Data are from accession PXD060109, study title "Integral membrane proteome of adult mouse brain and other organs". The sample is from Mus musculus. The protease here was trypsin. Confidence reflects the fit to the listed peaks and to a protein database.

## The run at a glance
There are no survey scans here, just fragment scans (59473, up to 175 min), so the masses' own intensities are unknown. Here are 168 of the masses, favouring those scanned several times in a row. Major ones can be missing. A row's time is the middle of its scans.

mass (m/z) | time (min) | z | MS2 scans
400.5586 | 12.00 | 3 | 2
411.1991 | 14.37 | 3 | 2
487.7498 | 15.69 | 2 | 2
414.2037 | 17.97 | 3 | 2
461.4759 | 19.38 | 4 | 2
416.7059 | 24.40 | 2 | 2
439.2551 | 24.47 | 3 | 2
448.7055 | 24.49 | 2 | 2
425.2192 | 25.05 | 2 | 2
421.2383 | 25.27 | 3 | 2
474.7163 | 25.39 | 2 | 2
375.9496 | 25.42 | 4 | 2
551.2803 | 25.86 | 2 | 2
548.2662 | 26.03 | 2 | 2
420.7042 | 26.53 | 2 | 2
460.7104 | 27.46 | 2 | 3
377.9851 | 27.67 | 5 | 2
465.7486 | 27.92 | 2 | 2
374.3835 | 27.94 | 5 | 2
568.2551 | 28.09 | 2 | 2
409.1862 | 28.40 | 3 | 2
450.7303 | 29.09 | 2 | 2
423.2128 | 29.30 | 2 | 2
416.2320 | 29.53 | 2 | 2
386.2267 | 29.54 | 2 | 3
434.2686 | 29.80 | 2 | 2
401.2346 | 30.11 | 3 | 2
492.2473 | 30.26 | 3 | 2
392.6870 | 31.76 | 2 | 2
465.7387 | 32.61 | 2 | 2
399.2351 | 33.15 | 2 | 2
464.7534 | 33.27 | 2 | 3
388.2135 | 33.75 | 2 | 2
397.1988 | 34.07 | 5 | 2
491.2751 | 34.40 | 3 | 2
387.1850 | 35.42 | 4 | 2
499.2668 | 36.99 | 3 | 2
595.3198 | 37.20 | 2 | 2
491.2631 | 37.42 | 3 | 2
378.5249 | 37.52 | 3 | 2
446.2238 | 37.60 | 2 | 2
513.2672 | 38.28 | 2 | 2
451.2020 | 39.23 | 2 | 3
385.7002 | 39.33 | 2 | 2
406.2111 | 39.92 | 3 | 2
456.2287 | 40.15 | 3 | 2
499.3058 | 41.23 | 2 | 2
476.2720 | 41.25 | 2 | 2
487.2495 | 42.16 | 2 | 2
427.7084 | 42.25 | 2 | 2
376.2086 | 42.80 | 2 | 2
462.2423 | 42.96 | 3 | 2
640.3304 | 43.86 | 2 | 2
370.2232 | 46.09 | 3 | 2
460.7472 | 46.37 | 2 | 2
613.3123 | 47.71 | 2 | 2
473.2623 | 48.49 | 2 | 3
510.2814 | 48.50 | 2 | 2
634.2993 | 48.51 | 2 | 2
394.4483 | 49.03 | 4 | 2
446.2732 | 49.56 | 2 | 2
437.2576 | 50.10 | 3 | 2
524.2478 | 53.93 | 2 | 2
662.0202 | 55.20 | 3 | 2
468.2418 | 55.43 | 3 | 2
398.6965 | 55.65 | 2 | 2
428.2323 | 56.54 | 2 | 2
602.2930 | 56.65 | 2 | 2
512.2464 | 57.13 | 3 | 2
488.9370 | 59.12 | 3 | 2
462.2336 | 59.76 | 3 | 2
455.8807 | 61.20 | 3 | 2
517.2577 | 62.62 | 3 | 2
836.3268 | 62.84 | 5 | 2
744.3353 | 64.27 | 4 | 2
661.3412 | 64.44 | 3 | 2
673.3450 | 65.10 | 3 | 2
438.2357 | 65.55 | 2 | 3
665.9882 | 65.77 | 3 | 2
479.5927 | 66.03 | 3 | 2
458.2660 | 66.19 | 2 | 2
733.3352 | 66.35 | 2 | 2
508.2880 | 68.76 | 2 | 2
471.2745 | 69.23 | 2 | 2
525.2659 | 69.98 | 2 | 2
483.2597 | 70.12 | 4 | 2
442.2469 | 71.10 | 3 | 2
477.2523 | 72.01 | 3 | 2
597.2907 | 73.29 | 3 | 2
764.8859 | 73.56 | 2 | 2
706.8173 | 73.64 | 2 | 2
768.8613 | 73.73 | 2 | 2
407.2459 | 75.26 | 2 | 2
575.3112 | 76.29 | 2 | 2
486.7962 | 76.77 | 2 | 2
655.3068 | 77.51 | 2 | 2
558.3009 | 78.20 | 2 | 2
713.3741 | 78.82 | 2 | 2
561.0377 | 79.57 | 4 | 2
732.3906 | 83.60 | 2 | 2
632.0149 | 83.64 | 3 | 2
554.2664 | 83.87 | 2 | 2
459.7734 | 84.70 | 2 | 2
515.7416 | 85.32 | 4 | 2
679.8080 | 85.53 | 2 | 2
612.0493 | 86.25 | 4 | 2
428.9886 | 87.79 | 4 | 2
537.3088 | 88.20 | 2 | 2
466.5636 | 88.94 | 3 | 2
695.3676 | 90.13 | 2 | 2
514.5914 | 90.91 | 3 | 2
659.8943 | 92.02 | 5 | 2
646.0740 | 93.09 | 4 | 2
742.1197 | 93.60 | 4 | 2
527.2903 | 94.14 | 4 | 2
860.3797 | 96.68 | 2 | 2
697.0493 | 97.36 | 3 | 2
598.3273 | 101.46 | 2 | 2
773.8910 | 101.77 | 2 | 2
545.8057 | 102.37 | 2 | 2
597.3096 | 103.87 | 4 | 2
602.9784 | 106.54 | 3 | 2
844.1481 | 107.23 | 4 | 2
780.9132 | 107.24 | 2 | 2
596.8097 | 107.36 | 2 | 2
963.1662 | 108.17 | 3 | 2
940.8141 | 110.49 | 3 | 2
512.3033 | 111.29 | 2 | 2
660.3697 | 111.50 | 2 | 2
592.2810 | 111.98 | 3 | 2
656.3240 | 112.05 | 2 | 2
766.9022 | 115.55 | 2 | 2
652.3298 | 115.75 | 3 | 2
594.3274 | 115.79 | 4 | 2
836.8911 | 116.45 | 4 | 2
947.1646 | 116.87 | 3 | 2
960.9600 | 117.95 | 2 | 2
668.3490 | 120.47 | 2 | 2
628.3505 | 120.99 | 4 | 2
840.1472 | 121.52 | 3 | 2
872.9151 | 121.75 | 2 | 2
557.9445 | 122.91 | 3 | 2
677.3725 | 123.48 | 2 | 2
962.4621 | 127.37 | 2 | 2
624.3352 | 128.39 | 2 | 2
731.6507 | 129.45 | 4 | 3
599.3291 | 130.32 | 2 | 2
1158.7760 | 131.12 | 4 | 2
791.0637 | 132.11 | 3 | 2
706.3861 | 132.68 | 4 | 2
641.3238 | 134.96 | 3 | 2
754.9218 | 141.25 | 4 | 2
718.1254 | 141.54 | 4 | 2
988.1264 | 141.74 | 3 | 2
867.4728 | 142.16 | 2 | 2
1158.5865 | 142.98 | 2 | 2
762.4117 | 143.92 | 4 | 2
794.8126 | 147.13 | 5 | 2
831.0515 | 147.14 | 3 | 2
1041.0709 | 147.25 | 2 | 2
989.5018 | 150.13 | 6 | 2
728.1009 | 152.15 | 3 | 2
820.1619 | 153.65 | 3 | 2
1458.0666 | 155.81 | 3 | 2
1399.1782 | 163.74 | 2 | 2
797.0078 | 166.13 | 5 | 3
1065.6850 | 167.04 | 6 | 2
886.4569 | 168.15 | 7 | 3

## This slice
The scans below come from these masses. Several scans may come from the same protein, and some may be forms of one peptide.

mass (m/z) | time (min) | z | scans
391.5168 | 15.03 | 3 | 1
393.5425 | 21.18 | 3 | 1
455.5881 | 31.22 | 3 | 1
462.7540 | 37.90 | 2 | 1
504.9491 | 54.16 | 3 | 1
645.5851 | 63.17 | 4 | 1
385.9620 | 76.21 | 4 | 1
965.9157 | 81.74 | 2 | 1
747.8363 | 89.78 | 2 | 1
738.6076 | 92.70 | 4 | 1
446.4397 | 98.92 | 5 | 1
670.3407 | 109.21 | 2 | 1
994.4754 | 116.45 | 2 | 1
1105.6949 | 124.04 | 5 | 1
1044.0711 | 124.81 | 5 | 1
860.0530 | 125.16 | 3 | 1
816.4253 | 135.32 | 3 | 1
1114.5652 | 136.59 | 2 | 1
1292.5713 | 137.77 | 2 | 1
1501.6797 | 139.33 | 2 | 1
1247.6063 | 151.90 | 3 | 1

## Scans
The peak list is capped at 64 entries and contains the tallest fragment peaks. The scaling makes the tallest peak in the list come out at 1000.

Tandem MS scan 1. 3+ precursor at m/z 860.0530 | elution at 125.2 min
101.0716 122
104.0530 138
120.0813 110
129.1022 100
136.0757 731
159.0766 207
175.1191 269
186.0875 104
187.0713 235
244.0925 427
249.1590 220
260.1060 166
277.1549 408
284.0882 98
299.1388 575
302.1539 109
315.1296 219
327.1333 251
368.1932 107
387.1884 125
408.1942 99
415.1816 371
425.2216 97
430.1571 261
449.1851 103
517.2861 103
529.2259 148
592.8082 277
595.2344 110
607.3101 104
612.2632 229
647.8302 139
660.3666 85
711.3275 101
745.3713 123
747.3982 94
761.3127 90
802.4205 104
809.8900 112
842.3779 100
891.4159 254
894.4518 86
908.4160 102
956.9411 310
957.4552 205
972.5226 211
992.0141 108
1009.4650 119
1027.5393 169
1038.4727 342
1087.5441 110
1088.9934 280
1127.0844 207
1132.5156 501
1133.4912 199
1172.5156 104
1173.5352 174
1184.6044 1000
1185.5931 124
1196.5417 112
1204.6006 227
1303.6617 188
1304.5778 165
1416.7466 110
Identified fragments: no ion series assigned
Sequence: unknown
Part of the spectrum fits: YLMQPDGLAVDWVGR, 2+, precursor 860.43. Ions: y1 175.1191, b2 277.1549, b3 408.1942, y4 517.2861, y7 802.4205, y9 972.5226, y11 1184.6044

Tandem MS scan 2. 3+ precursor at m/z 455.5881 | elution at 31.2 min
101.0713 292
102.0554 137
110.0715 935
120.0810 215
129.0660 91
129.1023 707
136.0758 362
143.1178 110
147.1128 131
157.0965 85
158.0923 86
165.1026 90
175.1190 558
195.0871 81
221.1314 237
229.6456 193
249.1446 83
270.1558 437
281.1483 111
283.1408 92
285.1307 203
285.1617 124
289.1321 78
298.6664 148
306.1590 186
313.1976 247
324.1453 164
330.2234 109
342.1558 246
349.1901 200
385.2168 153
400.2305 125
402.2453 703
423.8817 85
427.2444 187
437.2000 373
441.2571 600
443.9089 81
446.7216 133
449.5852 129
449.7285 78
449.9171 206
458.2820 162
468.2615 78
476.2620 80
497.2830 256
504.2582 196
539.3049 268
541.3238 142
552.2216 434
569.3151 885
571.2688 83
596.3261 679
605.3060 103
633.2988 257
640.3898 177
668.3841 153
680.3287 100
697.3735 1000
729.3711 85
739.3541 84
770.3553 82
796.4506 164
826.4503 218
Identified fragments:
- y7, 697.3735
- imm(H), 110.0715
- b5, 569.3151
- GV-CO internal, 129.1023
- y4, 402.2453
- y6, 596.3261
- b4, 441.2571
- y1, 175.1190
- y5++, 270.1558
- imm(Q), 101.0713
- y5, 539.3049
- b3, 313.1976
- b4++, 221.1314
- b8, 826.4503
- precursor-NH3+++, 449.9171
- y7++, 349.1901
- a6, 640.3898
- b7++, 385.2168
- b6, 668.3841
- y6++, 298.6664
- a5, 541.3238
- precursor-H2O+++, 449.5852
- b5++, 285.1617
- y1-NH3, 158.0923
- GV internal, 157.0965
- GH internal, 195.0871
Sequence: RGVQQVTGHGGLR (99%)
Protein: NADH dehydrogenase [ubiquinone] 1 alpha subcomplex subunit 12 (Ndufa12, Q7TMF3)

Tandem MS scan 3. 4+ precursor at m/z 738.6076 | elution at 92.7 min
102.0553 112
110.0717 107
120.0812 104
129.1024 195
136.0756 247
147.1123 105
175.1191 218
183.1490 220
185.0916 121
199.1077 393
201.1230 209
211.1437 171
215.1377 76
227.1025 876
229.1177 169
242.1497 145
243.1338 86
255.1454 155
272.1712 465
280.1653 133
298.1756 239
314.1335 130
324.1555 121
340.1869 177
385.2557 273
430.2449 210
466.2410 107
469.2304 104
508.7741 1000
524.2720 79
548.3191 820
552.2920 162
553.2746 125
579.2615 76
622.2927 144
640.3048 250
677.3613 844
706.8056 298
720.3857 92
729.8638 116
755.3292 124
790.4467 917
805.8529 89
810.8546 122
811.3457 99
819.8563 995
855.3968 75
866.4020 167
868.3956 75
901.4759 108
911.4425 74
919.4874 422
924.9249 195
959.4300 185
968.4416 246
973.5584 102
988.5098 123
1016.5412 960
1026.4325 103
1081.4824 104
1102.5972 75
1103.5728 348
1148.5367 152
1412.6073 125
Identified fragments:
- y8++, 508.7741
- b14++, 819.8563
- y8, 1016.5412
- y6, 790.4467
- PE internal, 227.1025
- y5, 677.3613
- y4, 548.3191
- y2, 272.1712
- y7, 919.4874
- PE-CO internal, 199.1077
- y9, 1103.5728
- b12++, 706.8056
- y3, 385.2557
- b6, 640.3048
- imm(Y), 136.0756
- b17++, 968.4416
- PLS internal, 298.1756
- PL-CO internal, 183.1490
- y1, 175.1191
- LS internal, 201.1230
- b16++, 924.9249
- b17-H2O++, 959.4300
- EPL internal, 340.1869
- PL internal, 211.1437
- b8, 866.4020
- y9++, 552.2920
- y2-NH3, 255.1454
- b2, 242.1497
- b6-H2O, 622.2927
- PLS-H2O internal, 280.1653
- SPE internal, 314.1335
- b5, 553.2746
- b12, 1412.6073
- b13++, 755.3292
- b14-H2O++, 810.8546
- PEP internal, 324.1555
- SP internal, 185.0916
- imm(E), 102.0553
- y7-H2O, 901.4759
- imm(H), 110.0717
- b4, 466.2410
- PELE internal, 469.2304
- b19++, 1081.4824
- b9, 1026.4325
- b14-NH3++, 811.3457
- EL internal, 243.1338
- PEPLS internal, 524.2720
- EL-CO internal, 215.1377
- b15+++, 579.2615
Sequence: LQSHSSPEC[Carbamidomethyl]KEEPEPLSPELEYIPR (99%)
Protein: Probable thioesterase PNKD (Pnkd, Q69ZP3)

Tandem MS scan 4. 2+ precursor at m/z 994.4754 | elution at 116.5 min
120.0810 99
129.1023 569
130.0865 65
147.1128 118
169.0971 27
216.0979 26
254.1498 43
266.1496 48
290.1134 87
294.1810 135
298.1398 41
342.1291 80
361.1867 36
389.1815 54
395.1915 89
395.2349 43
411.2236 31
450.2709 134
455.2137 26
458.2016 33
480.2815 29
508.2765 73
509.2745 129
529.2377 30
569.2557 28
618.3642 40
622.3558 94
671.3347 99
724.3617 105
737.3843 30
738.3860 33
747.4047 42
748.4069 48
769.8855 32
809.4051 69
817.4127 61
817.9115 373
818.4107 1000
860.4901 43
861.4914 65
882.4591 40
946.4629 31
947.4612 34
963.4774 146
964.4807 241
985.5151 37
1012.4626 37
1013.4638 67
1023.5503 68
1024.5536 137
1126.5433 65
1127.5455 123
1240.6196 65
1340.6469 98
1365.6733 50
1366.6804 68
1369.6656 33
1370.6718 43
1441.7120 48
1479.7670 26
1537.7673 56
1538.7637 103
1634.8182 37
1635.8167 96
Identified fragments:
- y6, 724.3617
- imm(F), 120.0810
- y11, 1340.6469
- b2, 290.1134
- b3, 389.1815
- a3, 361.1867
- b4-H2O, 458.2016
- b5-H2O, 529.2377
Sequence: [Formyl]-FNVSATPEQYVPYSTTR (40%)
Protein: NADH dehydrogenase [ubiquinone] 1 alpha subcomplex subunit 12 (Ndufa12, Q7TMF3), if the peptide is right

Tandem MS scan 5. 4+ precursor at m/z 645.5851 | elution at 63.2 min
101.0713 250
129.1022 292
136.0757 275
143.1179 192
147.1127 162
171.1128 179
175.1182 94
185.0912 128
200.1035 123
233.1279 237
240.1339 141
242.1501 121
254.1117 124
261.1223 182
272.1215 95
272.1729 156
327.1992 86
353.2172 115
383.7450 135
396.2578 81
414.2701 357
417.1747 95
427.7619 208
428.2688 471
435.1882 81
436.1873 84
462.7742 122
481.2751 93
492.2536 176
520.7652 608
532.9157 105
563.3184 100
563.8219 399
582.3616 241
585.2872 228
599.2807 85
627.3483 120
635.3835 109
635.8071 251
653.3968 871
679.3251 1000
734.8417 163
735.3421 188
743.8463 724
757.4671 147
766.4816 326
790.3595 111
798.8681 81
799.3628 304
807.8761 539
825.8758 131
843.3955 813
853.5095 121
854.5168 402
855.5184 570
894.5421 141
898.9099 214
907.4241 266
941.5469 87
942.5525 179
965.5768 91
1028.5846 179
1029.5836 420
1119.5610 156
Identified fragments:
- y13++, 679.3251
- b7, 653.3968
- y16++, 843.3955
- y14++, 743.8463
- y10++, 520.7652
- y15++, 807.8761
- y3, 428.2688
- b4, 414.2701
- b8, 766.4816
- y15-NH3++, 799.3628
- y17++, 907.4241
- y12++, 635.8071
- imm(Q), 101.0713
- b6, 582.3616
- y11++, 585.2872
- y17-NH3++, 898.9099
- y14-H2O++ iso1, 735.3421
- y9++, 492.2536
- y14-H2O++, 734.8417
- y2, 272.1729
- b9, 894.5421
- PAA internal, 240.1339
- b8++, 383.7450
- QA internal, 200.1035
- LQ internal, 242.1501
- IPAA internal, 353.2172
- b7-H2O, 635.3835
- y1, 175.1182
- PAALQ internal, 481.2751
- b10, 965.5768
- b7++, 327.1992
- b4-H2O, 396.2578
- y15-H2O++, 798.8681
Sequence: KATIPAALQAQESTEGPGTGQDRPR (99%)
Protein: Sterol 26-hydroxylase, mitochondrial (Cyp27a1, Q9DBG1)

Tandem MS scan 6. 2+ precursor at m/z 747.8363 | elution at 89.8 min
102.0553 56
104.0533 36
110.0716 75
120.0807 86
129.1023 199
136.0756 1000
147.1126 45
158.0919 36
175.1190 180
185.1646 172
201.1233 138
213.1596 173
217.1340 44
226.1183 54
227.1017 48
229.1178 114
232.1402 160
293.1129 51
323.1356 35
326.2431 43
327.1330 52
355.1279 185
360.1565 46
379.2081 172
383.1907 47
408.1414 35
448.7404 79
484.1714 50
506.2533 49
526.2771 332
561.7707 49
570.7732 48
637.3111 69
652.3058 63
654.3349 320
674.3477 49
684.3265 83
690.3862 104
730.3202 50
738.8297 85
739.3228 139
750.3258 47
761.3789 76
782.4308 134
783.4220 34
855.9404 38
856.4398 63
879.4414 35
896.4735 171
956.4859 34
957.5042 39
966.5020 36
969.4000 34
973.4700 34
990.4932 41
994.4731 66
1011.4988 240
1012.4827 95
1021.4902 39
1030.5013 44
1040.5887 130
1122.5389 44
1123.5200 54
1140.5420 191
Identified fragments:
- imm(Y), 136.0756
- y4, 526.2771
- y5, 654.3349
- y8, 1011.4988
- y9, 1140.5420
- b2, 355.1279
- y1, 175.1190
- y3, 379.2081
- y7, 896.4735
- y2, 232.1402
- precursor-NH3++, 739.3228
- y6, 782.4308
- imm(F), 120.0807
- precursor-H2O++, 738.8297
- y7++, 448.7404
- y5-NH3, 637.3111
- y8-NH3, 994.4731
- y10++, 652.3058
- imm(E), 102.0553
- y9-NH3, 1123.5200
- a2, 327.1330
- YE internal, 293.1129
- b3, 484.1714
- y9-H2O++, 561.7707
- y8++, 506.2533
- y9++, 570.7732
- y9-H2O, 1122.5389
- y1-NH3, 158.0919
- YED internal, 408.1414
- y7-NH3, 879.4414
- b7, 969.4000
Sequence: [Formyl]-YYEDNKQFFGR (80%)
Protein: NADH dehydrogenase [ubiquinone] 1 alpha subcomplex subunit 12 (Ndufa12, Q7TMF3), if the peptide is right

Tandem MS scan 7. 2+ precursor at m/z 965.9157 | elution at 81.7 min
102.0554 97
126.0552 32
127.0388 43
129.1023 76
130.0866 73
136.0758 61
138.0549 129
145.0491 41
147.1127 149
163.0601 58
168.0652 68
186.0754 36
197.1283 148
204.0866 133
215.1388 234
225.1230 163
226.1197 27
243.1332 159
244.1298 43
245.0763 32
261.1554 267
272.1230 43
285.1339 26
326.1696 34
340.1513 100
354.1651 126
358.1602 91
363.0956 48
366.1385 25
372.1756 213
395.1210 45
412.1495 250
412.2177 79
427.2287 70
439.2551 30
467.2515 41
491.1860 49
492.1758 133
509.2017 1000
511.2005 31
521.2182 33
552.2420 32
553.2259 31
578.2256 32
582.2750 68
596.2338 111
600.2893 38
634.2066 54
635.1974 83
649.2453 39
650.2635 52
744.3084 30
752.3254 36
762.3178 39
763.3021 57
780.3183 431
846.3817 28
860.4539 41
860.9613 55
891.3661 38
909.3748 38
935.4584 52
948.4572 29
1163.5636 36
Identified fragments:
- y4, 509.2017
- y7, 780.3183
- y2, 261.1554
- y3, 412.1495
- a2, 215.1388
- b3, 372.1756
- b2-H2O, 225.1230
- b2, 243.1332
- y1, 147.1127
- y4-NH3, 492.1758
- b3-H2O, 354.1651
- y5, 596.2338
- EID-H2O internal, 340.1513
- a1, 102.0554
- EID internal, 358.1602
- y1-H2O, 129.1023
- y1-NH3, 130.0866
- b5-H2O, 582.2750
- imm(Y), 136.0758
- PC[Trioxidation]N internal, 363.0956
- y3-NH3, 395.1210
- PSS internal, 272.1230
- y2-NH3, 244.1298
- b4-H2O, 467.2515
- b5, 600.2893
- y5-H2O, 578.2256
- b7-H2O, 846.3817
Sequence: EIEIDYTGTEPSSPC[Trioxidation]NK (90%)
Protein: Cell cycle control protein 50A (Tmem30a, Q8VEK0)

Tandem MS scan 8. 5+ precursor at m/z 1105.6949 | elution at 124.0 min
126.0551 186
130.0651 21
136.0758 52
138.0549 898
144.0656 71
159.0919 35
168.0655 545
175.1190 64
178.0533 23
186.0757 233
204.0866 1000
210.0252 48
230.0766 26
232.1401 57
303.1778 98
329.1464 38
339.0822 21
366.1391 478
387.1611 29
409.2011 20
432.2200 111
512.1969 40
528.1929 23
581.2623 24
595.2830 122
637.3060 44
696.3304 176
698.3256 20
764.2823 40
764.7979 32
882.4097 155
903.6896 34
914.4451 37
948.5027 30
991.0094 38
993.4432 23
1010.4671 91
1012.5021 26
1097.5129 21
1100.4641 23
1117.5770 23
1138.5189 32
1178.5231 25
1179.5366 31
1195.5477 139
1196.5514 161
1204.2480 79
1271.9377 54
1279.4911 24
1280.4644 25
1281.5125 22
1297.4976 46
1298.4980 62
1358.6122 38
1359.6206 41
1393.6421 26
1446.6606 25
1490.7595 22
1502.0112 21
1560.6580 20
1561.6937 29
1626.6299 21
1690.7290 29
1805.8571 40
Identified fragments: no ion series assigned
Sequence: unknown

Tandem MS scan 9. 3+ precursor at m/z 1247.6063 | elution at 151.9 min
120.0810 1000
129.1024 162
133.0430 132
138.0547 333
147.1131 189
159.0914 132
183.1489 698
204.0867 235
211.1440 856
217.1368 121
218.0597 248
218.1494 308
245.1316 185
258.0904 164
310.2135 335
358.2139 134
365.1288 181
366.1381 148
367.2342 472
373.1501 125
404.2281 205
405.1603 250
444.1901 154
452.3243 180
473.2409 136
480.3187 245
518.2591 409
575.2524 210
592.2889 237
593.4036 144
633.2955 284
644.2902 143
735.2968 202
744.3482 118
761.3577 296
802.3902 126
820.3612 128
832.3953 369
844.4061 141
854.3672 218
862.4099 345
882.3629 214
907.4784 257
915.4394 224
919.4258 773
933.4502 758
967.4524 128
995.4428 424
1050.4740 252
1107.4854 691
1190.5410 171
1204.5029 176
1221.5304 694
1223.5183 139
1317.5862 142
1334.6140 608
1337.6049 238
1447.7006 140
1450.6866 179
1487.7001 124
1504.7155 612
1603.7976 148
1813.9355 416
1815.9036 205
Identified fragments:
- imm(F), 120.0810
- LP internal, 211.1440
- y8, 919.4258
- b9, 933.4502
- LP-CO internal, 183.1489
- y11, 1221.5304
- y10, 1107.4854
- y14, 1504.7155
- y12, 1334.6140
- PLVG internal, 367.2342
- y17, 1813.9355
- y7, 832.3953
- b8, 862.4099
- PLV internal, 310.2135
- y2, 218.1494
- y6, 761.3577
- y5, 633.2955
- y17++, 907.4784
- y9, 1050.4740
- PC[Carbamidomethyl]F internal, 405.1603
- GC[Carbamidomethyl] internal, 218.0597
- PLVGI internal, 480.3187
- b12, 1337.6049
- b9-H2O, 915.4394
- y3, 404.2281
- PC[Carbamidomethyl]FLGC[Carbamidomethyl] internal, 735.2968
- y1, 147.1131
- b2, 245.1316
- GC[Carbamidomethyl]F internal, 365.1288
- b13, 1450.6866
- y11-NH3, 1204.5029
- b11, 1190.5410
- PC[Carbamidomethyl] internal, 258.0904
- y1-H2O, 129.1024
- y15, 1603.7976
- PLVGIL internal, 593.4036
- y12-NH3, 1317.5862
- b8-H2O, 844.4061
- y13, 1447.7006
- b4, 473.2409
- b3, 358.2139
- imm(W), 159.0914
- imm(C(cam)), 133.0430
- y15++, 802.3902
- y14-NH3, 1487.7001
- a2, 217.1368
- y14-NH3++, 744.3482
Sequence: MLLDQGGFAPC[Carbamidomethyl]FLGC[Carbamidomethyl]FLPLVGILNGMSAQDNWAK (99%)
Protein: Mitochondrial inner membrane protein Mpv17 (Mpv17, P19258)

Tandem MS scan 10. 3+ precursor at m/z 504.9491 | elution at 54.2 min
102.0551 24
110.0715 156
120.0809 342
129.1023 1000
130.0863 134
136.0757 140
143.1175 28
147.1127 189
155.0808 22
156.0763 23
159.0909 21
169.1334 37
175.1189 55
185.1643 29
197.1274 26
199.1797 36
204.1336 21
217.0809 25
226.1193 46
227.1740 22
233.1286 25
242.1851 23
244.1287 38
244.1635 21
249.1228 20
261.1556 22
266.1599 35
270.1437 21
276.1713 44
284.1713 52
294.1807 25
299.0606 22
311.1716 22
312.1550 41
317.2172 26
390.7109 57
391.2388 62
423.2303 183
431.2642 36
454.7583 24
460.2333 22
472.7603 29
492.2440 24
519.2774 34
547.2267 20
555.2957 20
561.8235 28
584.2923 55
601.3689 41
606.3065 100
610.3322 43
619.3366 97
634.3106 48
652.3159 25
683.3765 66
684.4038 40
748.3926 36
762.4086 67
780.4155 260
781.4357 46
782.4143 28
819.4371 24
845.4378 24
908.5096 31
Identified fragments:
- y1-H2O, 129.1023
- imm(F), 120.0809
- y6, 780.4155
- y1, 147.1127
- imm(H), 110.0715
- y1-NH3, 130.0863
- y10++, 619.3366
- y6++, 390.7109
- y4, 584.2923
- y2, 284.1713
- PVNWH internal, 634.3106
- b2, 276.1713
- y10-H2O++, 610.3322
- y2-H2O, 266.1599
- y7, 908.5096
- y9++, 561.8235
- y7++, 454.7583
- b4, 492.2440
- PVN internal, 311.1716
- imm(W), 159.0909
Sequence: FKDTIKPVNWHK (99%)
Protein: Cell cycle control protein 50A (Tmem30a, Q8VEK0)

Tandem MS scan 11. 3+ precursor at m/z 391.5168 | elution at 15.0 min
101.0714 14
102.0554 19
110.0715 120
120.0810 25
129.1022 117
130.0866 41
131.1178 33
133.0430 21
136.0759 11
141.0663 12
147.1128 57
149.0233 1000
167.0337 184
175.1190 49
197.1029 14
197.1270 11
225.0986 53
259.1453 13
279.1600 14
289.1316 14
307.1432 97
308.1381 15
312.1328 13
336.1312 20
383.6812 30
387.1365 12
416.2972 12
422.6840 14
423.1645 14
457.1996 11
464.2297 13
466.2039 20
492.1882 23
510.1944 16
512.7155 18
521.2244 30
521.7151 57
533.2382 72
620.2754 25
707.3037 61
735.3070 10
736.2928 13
Identified fragments:
- imm(H), 110.0715
- y1-H2O, 129.1022
- y2, 307.1432
- y4, 533.2382
- y6, 707.3037
- y9-NH3++, 521.7151
- y1, 147.1128
- y1-NH3, 130.0866
- y9-H2O++, 521.2244
- y5, 620.2754
- imm(C(cam)), 133.0430
- y8++, 466.2039
- imm(E), 102.0554
- y7++, 422.6840
- imm(Q), 101.0714
- y2-H2O, 289.1316
- SHS internal, 312.1328
- PEC[Carbamidomethyl] internal, 387.1365
- y8-H2O++, 457.1996
Sequence: LQSHSSPEC[Carbamidomethyl]K (99%)
Protein: Probable thioesterase PNKD (Pnkd, Q69ZP3)

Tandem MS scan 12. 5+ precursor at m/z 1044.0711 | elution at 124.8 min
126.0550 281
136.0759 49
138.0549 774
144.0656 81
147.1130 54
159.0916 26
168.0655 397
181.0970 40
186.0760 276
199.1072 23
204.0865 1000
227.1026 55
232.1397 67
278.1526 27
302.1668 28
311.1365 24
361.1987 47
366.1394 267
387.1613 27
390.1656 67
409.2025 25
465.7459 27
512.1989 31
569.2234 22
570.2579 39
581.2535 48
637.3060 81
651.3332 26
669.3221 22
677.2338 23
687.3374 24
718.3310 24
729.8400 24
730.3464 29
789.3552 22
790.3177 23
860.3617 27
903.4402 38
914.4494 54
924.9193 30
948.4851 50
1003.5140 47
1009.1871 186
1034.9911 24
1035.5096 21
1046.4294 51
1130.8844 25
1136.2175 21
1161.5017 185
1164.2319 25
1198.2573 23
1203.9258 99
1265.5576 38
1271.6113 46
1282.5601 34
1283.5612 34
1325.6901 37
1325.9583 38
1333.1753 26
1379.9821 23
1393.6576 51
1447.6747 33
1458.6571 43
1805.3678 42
Identified fragments:
- ox HexNAc, 204.0865
- ox HexNAc fragment, 138.0549
- ox HexNAc-2H2O, 168.0655
- ox HexNAc-H2O, 186.0760
- ox HexHexNAc, 366.1394
- Y1+++, 1203.9258
- ox HexNAc fragment, 144.0656
- b5, 637.3060
- y2, 232.1397
- y8, 914.4494
- b8, 948.4851
- imm(Y), 136.0759
- Y2+++, 1271.6113
- Y1++, 1805.3678
- PT-H2O internal, 181.0970
- b13-NH3, 1447.6747
- ox HexHexNAcFuc, 512.1989
- b3, 387.1613
- b8-H2O++, 465.7459
- b12++, 651.3332
- y7++, 409.2025
- YF internal, 311.1365
- y6, 718.3310
- Y4++++, 1034.9911
- PT internal, 199.1072
- Y0+++, 1136.2175
Sequence: RDDLHPTLPAGQYFLN[Glycan:HexNAc5Hex4Fuc1]ITYNYPVHSFDGR (90%)
Protein: Cell cycle control protein 50A (Tmem30a, Q8VEK0)

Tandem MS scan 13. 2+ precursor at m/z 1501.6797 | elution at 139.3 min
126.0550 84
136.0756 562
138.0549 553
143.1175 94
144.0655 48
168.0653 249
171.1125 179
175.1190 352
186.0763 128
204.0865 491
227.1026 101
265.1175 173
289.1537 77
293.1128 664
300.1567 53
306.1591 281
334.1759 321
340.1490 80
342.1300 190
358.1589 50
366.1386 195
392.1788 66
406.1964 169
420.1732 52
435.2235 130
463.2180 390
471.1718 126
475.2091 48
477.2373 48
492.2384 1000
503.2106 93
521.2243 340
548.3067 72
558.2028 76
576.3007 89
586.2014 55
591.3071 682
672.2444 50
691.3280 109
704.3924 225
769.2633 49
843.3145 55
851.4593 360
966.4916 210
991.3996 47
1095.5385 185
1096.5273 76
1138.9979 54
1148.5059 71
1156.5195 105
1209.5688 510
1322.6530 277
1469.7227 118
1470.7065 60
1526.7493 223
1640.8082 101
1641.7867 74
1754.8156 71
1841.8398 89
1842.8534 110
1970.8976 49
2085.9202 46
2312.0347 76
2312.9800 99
Identified fragments:
- y3, 492.2384
- y4, 591.3071
- YE internal, 293.1128
- imm(Y), 136.0756
- y9, 1209.5688
- b4, 463.2180
- y6, 851.4593
- y1, 175.1190
- YELD internal, 521.2243
- b3, 334.1759
- y2, 306.1591
- y10, 1322.6530
- y5, 704.3924
- y12, 1526.7493
- y7, 966.4916
- DPE internal, 342.1300
- y8, 1095.5385
- b2, 171.1125
- YE-CO internal, 265.1175
- YEL internal, 406.1964
- a4, 435.2235
- PEDE internal, 471.1718
- y11, 1469.7227
- y15 iso1, 1842.8534
- b6, 691.3280
- y19++, 1156.5195
- y13, 1640.8082
- PE internal, 227.1026
- a2, 143.1175
- b5, 576.3007
- y15, 1841.8398
- ELD-H2O internal, 340.1490
- y19, 2312.0347
- PEDES internal, 558.2028
- a5, 548.3067
- y14, 1754.8156
- VYE internal, 392.1788
- ELD internal, 358.1589
- PEDESN internal, 672.2444
- y16, 1970.8976
- y3-NH3, 475.2091
- y17, 2085.9202
Sequence: AVYELDPEDESNNGFINEDFIVWMR (99%)
Protein: Cell cycle control protein 50A (Tmem30a, Q8VEK0)

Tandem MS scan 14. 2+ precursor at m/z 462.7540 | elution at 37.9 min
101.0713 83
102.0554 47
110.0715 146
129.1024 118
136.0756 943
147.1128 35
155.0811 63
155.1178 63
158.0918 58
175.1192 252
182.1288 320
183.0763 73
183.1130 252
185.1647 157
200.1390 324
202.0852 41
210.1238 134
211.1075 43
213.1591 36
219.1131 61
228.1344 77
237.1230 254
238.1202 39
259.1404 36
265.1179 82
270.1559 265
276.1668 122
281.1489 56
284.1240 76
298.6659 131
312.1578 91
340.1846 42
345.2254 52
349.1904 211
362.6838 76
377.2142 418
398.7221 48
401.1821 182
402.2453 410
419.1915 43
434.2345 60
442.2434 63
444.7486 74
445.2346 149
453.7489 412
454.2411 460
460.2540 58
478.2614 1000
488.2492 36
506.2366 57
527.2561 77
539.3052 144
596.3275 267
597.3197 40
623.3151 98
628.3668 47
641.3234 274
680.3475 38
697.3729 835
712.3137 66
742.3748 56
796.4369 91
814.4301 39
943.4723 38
Relative to scan 2, this peptide measures about 440.25 Da lighter. The peaks in common include that scan's y1, y4, y5, y5++, y6, y6++, y7 and y7++. Shifted by that mass: scan 2's b6 to 228.1344 (b2 here).
Identified fragments:
- y7, 697.3729
- precursor-NH3++, 454.2411
- precursor-H2O++, 453.7489
- y4, 402.2453
- a2, 200.1390
- y6, 596.3275
- y5++, 270.1559
- y1, 175.1192
- y7++, 349.1904
- imm(H), 110.0715
- y5, 539.3052
- b2-H2O, 210.1238
- y6++, 298.6659
- y8, 796.4369
- b3-NH3, 312.1578
- a1, 101.0713
- b2, 228.1344
- y1-NH3, 158.0918
- b5-NH3, 506.2366
- y3, 345.2254
- y8++, 398.7221
- b2-NH3, 211.1075
- y7-H2O++, 340.1846
- y7-NH3, 680.3475
Sequence: QVTGHGGLR (99%)
Protein: NADH dehydrogenase [ubiquinone] 1 alpha subcomplex subunit 12 (Ndufa12, Q7TMF3)

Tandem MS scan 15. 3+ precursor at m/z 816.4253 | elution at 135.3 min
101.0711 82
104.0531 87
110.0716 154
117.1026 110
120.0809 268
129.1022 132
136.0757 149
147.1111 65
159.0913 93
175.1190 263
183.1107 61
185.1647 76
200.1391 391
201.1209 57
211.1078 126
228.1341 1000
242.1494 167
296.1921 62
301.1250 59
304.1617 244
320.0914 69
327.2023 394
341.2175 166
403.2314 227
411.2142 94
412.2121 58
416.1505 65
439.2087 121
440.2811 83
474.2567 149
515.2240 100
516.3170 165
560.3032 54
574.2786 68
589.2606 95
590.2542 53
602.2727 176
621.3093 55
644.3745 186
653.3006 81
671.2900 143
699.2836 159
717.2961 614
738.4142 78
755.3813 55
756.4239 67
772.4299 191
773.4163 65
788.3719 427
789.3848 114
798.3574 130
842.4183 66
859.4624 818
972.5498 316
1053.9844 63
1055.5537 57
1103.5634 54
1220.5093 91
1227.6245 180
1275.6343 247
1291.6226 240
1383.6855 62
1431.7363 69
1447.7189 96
Identified fragments:
- b2, 228.1341
- y7, 859.4624
- b3, 327.2023
- a2, 200.1391
- y8, 972.5498
- y1, 175.1190
- y11, 1275.6343
- y2, 304.1617
- y3, 403.2314
- y6, 772.4299
- y5, 644.3745
- QL internal, 242.1494
- QVL internal, 341.2175
- y4, 516.3170
- b2-NH3, 211.1078
- imm(M), 104.0531
- imm(Q), 101.0711
- b8-H2O, 738.4142
- y13, 1431.7363
- b8, 756.4239
- b11-H2O, 1055.5537
Sequence: VQVLTAGSLM[Oxidation]GVGDMISQQLVER (50%); VQVLTAGSLMGVGDM[Oxidation]ISQQLVER (50%)
Localization is not certain.
Protein: Mitochondrial inner membrane protein Mpv17 (Mpv17, P19258)

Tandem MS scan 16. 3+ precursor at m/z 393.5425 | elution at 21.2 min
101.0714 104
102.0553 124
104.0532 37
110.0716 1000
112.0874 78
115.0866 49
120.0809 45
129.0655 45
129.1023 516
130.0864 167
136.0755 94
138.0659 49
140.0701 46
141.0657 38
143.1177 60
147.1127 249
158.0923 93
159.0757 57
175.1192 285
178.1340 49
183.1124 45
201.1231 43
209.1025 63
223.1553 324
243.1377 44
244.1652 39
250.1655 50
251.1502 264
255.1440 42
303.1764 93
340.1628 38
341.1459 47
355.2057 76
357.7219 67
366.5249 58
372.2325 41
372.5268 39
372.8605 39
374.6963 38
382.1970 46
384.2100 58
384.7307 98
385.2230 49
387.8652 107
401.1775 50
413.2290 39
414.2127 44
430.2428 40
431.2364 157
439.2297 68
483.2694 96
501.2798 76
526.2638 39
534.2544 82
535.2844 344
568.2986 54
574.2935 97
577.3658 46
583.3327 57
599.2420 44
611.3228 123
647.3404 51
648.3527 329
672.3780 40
Identified fragments:
- imm(H), 110.0716
- y1, 175.1192
- y4, 431.2364
- b5, 611.3228
- precursor-NH3+++, 387.8652
- imm(Q), 101.0714
- b4, 483.2694
- y1-NH3, 158.0923
- y3, 303.1764
- imm(R-NH3), 112.0874
- b3, 355.2057
- a5, 583.3327
- y5, 568.2986
- y4-NH3, 414.2127
- y4-H2O, 413.2290
- y6-NH3++, 340.1628
- b6++, 374.6963
Sequence: [Formyl]-RGLQQHQAGR (75%)
Protein: Mitochondrial inner membrane protein Mpv17 (Mpv17, P19258), if the peptide is right

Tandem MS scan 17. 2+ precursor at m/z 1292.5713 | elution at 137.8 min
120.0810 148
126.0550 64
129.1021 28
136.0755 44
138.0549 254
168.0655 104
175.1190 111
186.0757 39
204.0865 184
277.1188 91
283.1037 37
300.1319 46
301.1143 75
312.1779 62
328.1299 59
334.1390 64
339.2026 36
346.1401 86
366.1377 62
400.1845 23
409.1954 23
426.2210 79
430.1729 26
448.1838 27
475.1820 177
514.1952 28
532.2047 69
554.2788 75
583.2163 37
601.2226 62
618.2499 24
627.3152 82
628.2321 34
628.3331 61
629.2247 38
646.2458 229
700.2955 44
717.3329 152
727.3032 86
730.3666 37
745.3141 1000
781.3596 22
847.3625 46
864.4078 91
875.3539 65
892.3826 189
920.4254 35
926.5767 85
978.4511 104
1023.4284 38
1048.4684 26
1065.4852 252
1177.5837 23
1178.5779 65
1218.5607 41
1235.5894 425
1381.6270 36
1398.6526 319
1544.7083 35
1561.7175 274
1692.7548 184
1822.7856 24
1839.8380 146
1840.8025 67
Identified fragments:
- b7, 745.3141
- y10, 1235.5894
- y11, 1398.6526
- y12, 1561.7175
- y8, 1065.4852
- b6, 646.2458
- b8, 892.3826
- y13, 1692.7548
- b4, 475.1820
- imm(F), 120.0810
- y14, 1839.8380
- y1, 175.1190
- y7, 978.4511
- FE internal, 277.1188
- y6, 864.4078
- b7-H2O, 727.3032
- b3, 346.1401
- y3, 426.2210
- EGN internal, 301.1143
- y4, 554.2788
- b5, 532.2047
- y9, 1178.5779
- b8-NH3, 875.3539
- FEG internal, 334.1390
- y2, 312.1779
- b3-H2O, 328.1299
- imm(Y), 136.0755
- y10-NH3, 1218.5607
- b9, 1023.4284
- b6-NH3, 629.2247
- EGN-H2O internal, 283.1037
- y11-NH3, 1381.6270
- b6-H2O, 628.2321
- b5-H2O, 514.1952
- FEGN internal, 448.1838
- y8-NH3, 1048.4684
- a6, 618.2499
- y14-NH3, 1822.7856
- EGNV internal, 400.1845
- y3-NH3, 409.1954
- y12++, 781.3596
Sequence: [Gln->pyro-Glu]-QSFEGNVFMYYGLSNFYQNHR (99%)
Protein: Cell cycle control protein 50A (Tmem30a, Q8VEK0)

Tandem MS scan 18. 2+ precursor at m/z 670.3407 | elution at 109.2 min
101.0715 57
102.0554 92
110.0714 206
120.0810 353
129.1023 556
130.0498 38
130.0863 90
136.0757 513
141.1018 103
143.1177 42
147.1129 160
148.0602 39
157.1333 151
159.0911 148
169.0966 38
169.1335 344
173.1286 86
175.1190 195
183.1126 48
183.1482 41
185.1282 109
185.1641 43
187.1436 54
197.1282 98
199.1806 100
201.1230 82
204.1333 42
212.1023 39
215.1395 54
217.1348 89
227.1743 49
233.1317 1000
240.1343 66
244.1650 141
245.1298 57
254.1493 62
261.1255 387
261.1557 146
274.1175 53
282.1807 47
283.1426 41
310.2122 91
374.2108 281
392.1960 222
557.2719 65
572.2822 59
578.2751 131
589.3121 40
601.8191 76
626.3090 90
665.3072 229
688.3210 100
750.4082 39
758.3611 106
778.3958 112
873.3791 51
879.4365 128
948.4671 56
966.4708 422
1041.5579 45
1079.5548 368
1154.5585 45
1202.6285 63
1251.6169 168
Identified fragments:
- a2, 233.1317
- y1-H2O, 129.1023
- y9, 966.4708
- b2, 261.1255
- y10, 1079.5548
- b3, 374.2108
- y6, 665.3072
- y4, 392.1960
- y1, 147.1129
- imm(W), 159.0911
- y3, 261.1557
- y5, 578.2751
- y8, 879.4365
- y7, 778.3958
- IL-CO internal, 199.1806
- b2-CH4SO, 197.1282
- b3-CH4SO, 310.2122
- y1-NH3, 130.0863
- LS-CO internal, 173.1286
- LS internal, 201.1230
- TI internal, 215.1395
- TI-CO internal, 187.1436
- SW internal, 274.1175
- IL internal, 227.1743
- LS-H2O internal, 183.1126
- y2, 204.1333
Sequence: M[Oxidation]ILSTISWMGGK (99%)
Protein: Cell cycle control protein 50A (Tmem30a, Q8VEK0)

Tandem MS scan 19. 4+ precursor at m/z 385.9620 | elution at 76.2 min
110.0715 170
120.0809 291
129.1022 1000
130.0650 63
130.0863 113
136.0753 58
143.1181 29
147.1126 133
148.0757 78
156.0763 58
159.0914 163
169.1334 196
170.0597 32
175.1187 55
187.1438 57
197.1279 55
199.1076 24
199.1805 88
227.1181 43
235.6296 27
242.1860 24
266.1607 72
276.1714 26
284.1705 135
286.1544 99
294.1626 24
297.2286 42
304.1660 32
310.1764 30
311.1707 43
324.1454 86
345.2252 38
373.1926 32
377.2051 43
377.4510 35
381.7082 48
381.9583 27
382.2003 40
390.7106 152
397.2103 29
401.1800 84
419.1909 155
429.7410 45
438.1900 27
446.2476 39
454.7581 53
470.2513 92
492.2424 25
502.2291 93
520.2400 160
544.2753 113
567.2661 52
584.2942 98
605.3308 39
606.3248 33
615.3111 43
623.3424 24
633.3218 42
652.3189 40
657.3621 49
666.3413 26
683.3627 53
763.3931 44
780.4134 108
Compared with scan 10, this peptide measures about 27.99 Da heavier. The peaks in common include scan 10's y1, y2, y4, y6, y6++ and y7++. Shifted by that mass: scan 10's b2 to 304.1660, b4 to 520.2400.
Identified fragments:
- y1-H2O, 129.1022
- imm(F), 120.0809
- PV-CO internal, 169.1334
- imm(H), 110.0715
- imm(W), 159.0914
- b4, 520.2400
- b3, 419.1909
- y6++, 390.7106
- y2, 284.1705
- y1, 147.1126
- y1-NH3, 130.0863
- y6, 780.4134
- b2-H2O, 286.1544
- y4, 584.2942
- b4-H2O, 502.2291
- y3, 470.2513
- WH internal, 324.1454
- b3-H2O, 401.1800
- a1, 148.0757
- y2-H2O, 266.1607
- PV internal, 197.1279
- y5, 683.3627
- y7++, 454.7581
- y4-NH3, 567.2661
- precursor-NH3++++, 381.7082
- b7++, 429.7410
- y6-NH3, 763.3931
- b5-H2O, 615.3111
- y3-NH3++, 227.1181
- PVN internal, 311.1707
- b5, 633.3218
- y6-NH3++, 382.2003
- y7-NH3++, 446.2476
- a5, 605.3308
- b2, 304.1660
- NWH internal, 438.1900
- precursor-NH3++++ iso1, 381.9583
- y3++, 235.6296
- y5-NH3, 666.3413
- a2, 276.1714
- a4, 492.2424
- IK internal, 242.1860
Sequence: [Formyl]-FKDTIKPVNWHK (90%)
Protein: Cell cycle control protein 50A (Tmem30a, Q8VEK0)

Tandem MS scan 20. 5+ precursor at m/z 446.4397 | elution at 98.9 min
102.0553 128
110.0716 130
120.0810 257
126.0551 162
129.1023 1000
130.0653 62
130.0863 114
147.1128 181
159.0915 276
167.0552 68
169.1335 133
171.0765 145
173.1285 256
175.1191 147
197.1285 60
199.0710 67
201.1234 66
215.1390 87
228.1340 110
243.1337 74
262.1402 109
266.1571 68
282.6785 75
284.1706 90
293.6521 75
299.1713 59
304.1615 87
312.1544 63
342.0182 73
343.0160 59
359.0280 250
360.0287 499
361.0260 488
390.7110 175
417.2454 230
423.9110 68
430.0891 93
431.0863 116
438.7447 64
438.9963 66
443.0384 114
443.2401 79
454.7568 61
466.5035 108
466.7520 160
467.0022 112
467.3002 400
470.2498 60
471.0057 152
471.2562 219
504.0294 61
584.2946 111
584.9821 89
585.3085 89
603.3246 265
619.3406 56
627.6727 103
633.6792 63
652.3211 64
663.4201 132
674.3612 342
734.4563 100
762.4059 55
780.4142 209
Against scan 10, this peptide measures about 715.34 Da heavier. Recurring here: scan 10's y1, y2, y4, y6, y6++, y7++ and y10++.
Identified fragments:
- y1-H2O, 129.1023
- imm(W), 159.0915
- imm(F), 120.0810
- y6, 780.4142
- y1, 147.1128
- y6++, 390.7110
- imm(H), 110.0716
- a1, 102.0553
- y1-NH3, 130.0863
- precursor-NH3^5, 443.0384
- y4, 584.2946
- y2, 284.1706
- precursor-NH3^5 iso1, 443.2401
- b2-H2O, 199.0710
- b11-NH3++, 652.3211
- b3-H2O, 312.1544
- y15+++, 633.6792
- y7++, 454.7568
- y3, 470.2498
- y10++, 619.3406
Sequence: ESLEEKFKDTIKPVNWHK (90%)
Protein: Cell cycle control protein 50A (Tmem30a, Q8VEK0)

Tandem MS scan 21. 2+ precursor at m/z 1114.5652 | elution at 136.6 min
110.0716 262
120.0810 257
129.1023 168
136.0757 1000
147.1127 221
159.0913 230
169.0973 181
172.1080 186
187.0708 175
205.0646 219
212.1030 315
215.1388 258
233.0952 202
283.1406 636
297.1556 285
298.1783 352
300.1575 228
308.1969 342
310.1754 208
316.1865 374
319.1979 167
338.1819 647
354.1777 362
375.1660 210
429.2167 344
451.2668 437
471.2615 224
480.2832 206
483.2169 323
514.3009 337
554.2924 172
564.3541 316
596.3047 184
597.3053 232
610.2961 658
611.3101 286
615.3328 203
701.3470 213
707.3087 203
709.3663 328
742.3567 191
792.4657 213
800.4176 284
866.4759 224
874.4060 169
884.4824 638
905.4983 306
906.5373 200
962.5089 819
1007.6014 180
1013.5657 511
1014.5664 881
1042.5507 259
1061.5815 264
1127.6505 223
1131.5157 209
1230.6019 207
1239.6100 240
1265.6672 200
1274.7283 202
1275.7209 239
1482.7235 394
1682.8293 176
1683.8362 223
Identified fragments:
- imm(Y), 136.0757
- y9, 962.5089
- y5, 610.2961
- y14, 1482.7235
- b3, 316.1865
- b3-H2O, 298.1783
- b4-H2O, 429.2167
- y6, 709.3663
- y10, 1061.5815
- b2, 215.1388
- imm(F), 120.0810
- imm(W), 159.0913
- y16 iso1, 1683.8362
- y1, 147.1127
- y2, 310.1754
- y12, 1265.6672
- y16, 1682.8293
- y1-H2O, 129.1023
Sequence: TLTMVSLGC[Carbamidomethyl]GFVGPVVGGWYK (99%)
Protein: Mitochondrial inner membrane protein Mpv17 (Mpv17, P19258)
Probable second peptide in the scan: SIHIILDLTPNYQGQNAWFLPAQADIVATK, 3+, precursor 1113.26. Ions: y3 319.1979, b3 338.1819, b4 451.2668, b5 564.3541, b7 792.4657, y10 1013.5657

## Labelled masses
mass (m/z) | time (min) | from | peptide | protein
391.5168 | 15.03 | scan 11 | LQSHSSPEC[Carbamidomethyl]K | Pnkd
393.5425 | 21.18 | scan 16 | [Formyl]-RGLQQHQAGR (uncertain) | Mpv17, if the peptide is right
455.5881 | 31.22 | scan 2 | RGVQQVTGHGGLR | Ndufa12
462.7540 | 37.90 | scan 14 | QVTGHGGLR | Ndufa12
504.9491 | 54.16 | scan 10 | FKDTIKPVNWHK | Tmem30a
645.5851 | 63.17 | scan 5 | KATIPAALQAQESTEGPGTGQDRPR | Cyp27a1
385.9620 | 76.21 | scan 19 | [Formyl]-FKDTIKPVNWHK | Tmem30a
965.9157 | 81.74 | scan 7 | EIEIDYTGTEPSSPC[Trioxidation]NK | Tmem30a
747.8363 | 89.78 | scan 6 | [Formyl]-YYEDNKQFFGR (uncertain) | Ndufa12, if the peptide is right
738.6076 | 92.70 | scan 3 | LQSHSSPEC[Carbamidomethyl]KEEPEPLSPELEYIPR | Pnkd
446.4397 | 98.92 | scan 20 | ESLEEKFKDTIKPVNWHK | Tmem30a
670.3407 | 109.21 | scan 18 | M[Oxidation]ILSTISWMGGK | Tmem30a
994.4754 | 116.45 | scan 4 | [Formyl]-FNVSATPEQYVPYSTTR (only a guess) | Ndufa12, if the peptide is right
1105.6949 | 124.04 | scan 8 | no label | -
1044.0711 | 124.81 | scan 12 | RDDLHPTLPAGQYFLN[Glycan:HexNAc5Hex4Fuc1]ITYNYPVHSFDGR | Tmem30a
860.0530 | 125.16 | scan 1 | no label | -
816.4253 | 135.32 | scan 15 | VQVLTAGSLM[Oxidation]GVGDMISQQLVER (site uncertain) | Mpv17
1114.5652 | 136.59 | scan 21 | TLTMVSLGC[Carbamidomethyl]GFVGPVVGGWYK | Mpv17
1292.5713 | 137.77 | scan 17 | [Gln->pyro-Glu]-QSFEGNVFMYYGLSNFYQNHR | Tmem30a
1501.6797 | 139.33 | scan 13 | AVYELDPEDESNNGFINEDFIVWMR | Tmem30a
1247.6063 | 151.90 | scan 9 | MLLDQGGFAPC[Carbamidomethyl]FLGC[Carbamidomethyl]FLPLVGILNGMSAQDNWAK | Mpv17

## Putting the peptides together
- Scans 2 and 14: 2 peptides of NADH dehydrogenase [ubiquinone] 1 alpha subcomplex subunit 12 (Ndufa12, Q7TMF3). These scans cover residues 9-21 of its 145 residues. Scans 4 and 6 may belong here too.
- Scans 3 and 11: 2 peptides of Probable thioesterase PNKD (Pnkd, Q69ZP3). These scans cover residues 41-65 of its 385 residues.
- Scans 7, 10, 12, 13, 17, 18, 19 and 20: 7 peptides of Cell cycle control protein 50A (Tmem30a, Q8VEK0). These scans cover residues 77-93, 112-132, 223-265, 282-310 and 313-324 of its 364 residues.
- Scans 9, 15 and 21: 3 peptides of Mitochondrial inner membrane protein Mpv17 (Mpv17, P19258). These scans cover residues 18-40, 51-71 and 89-122 of its 176 residues. Scan 16 may belong here too.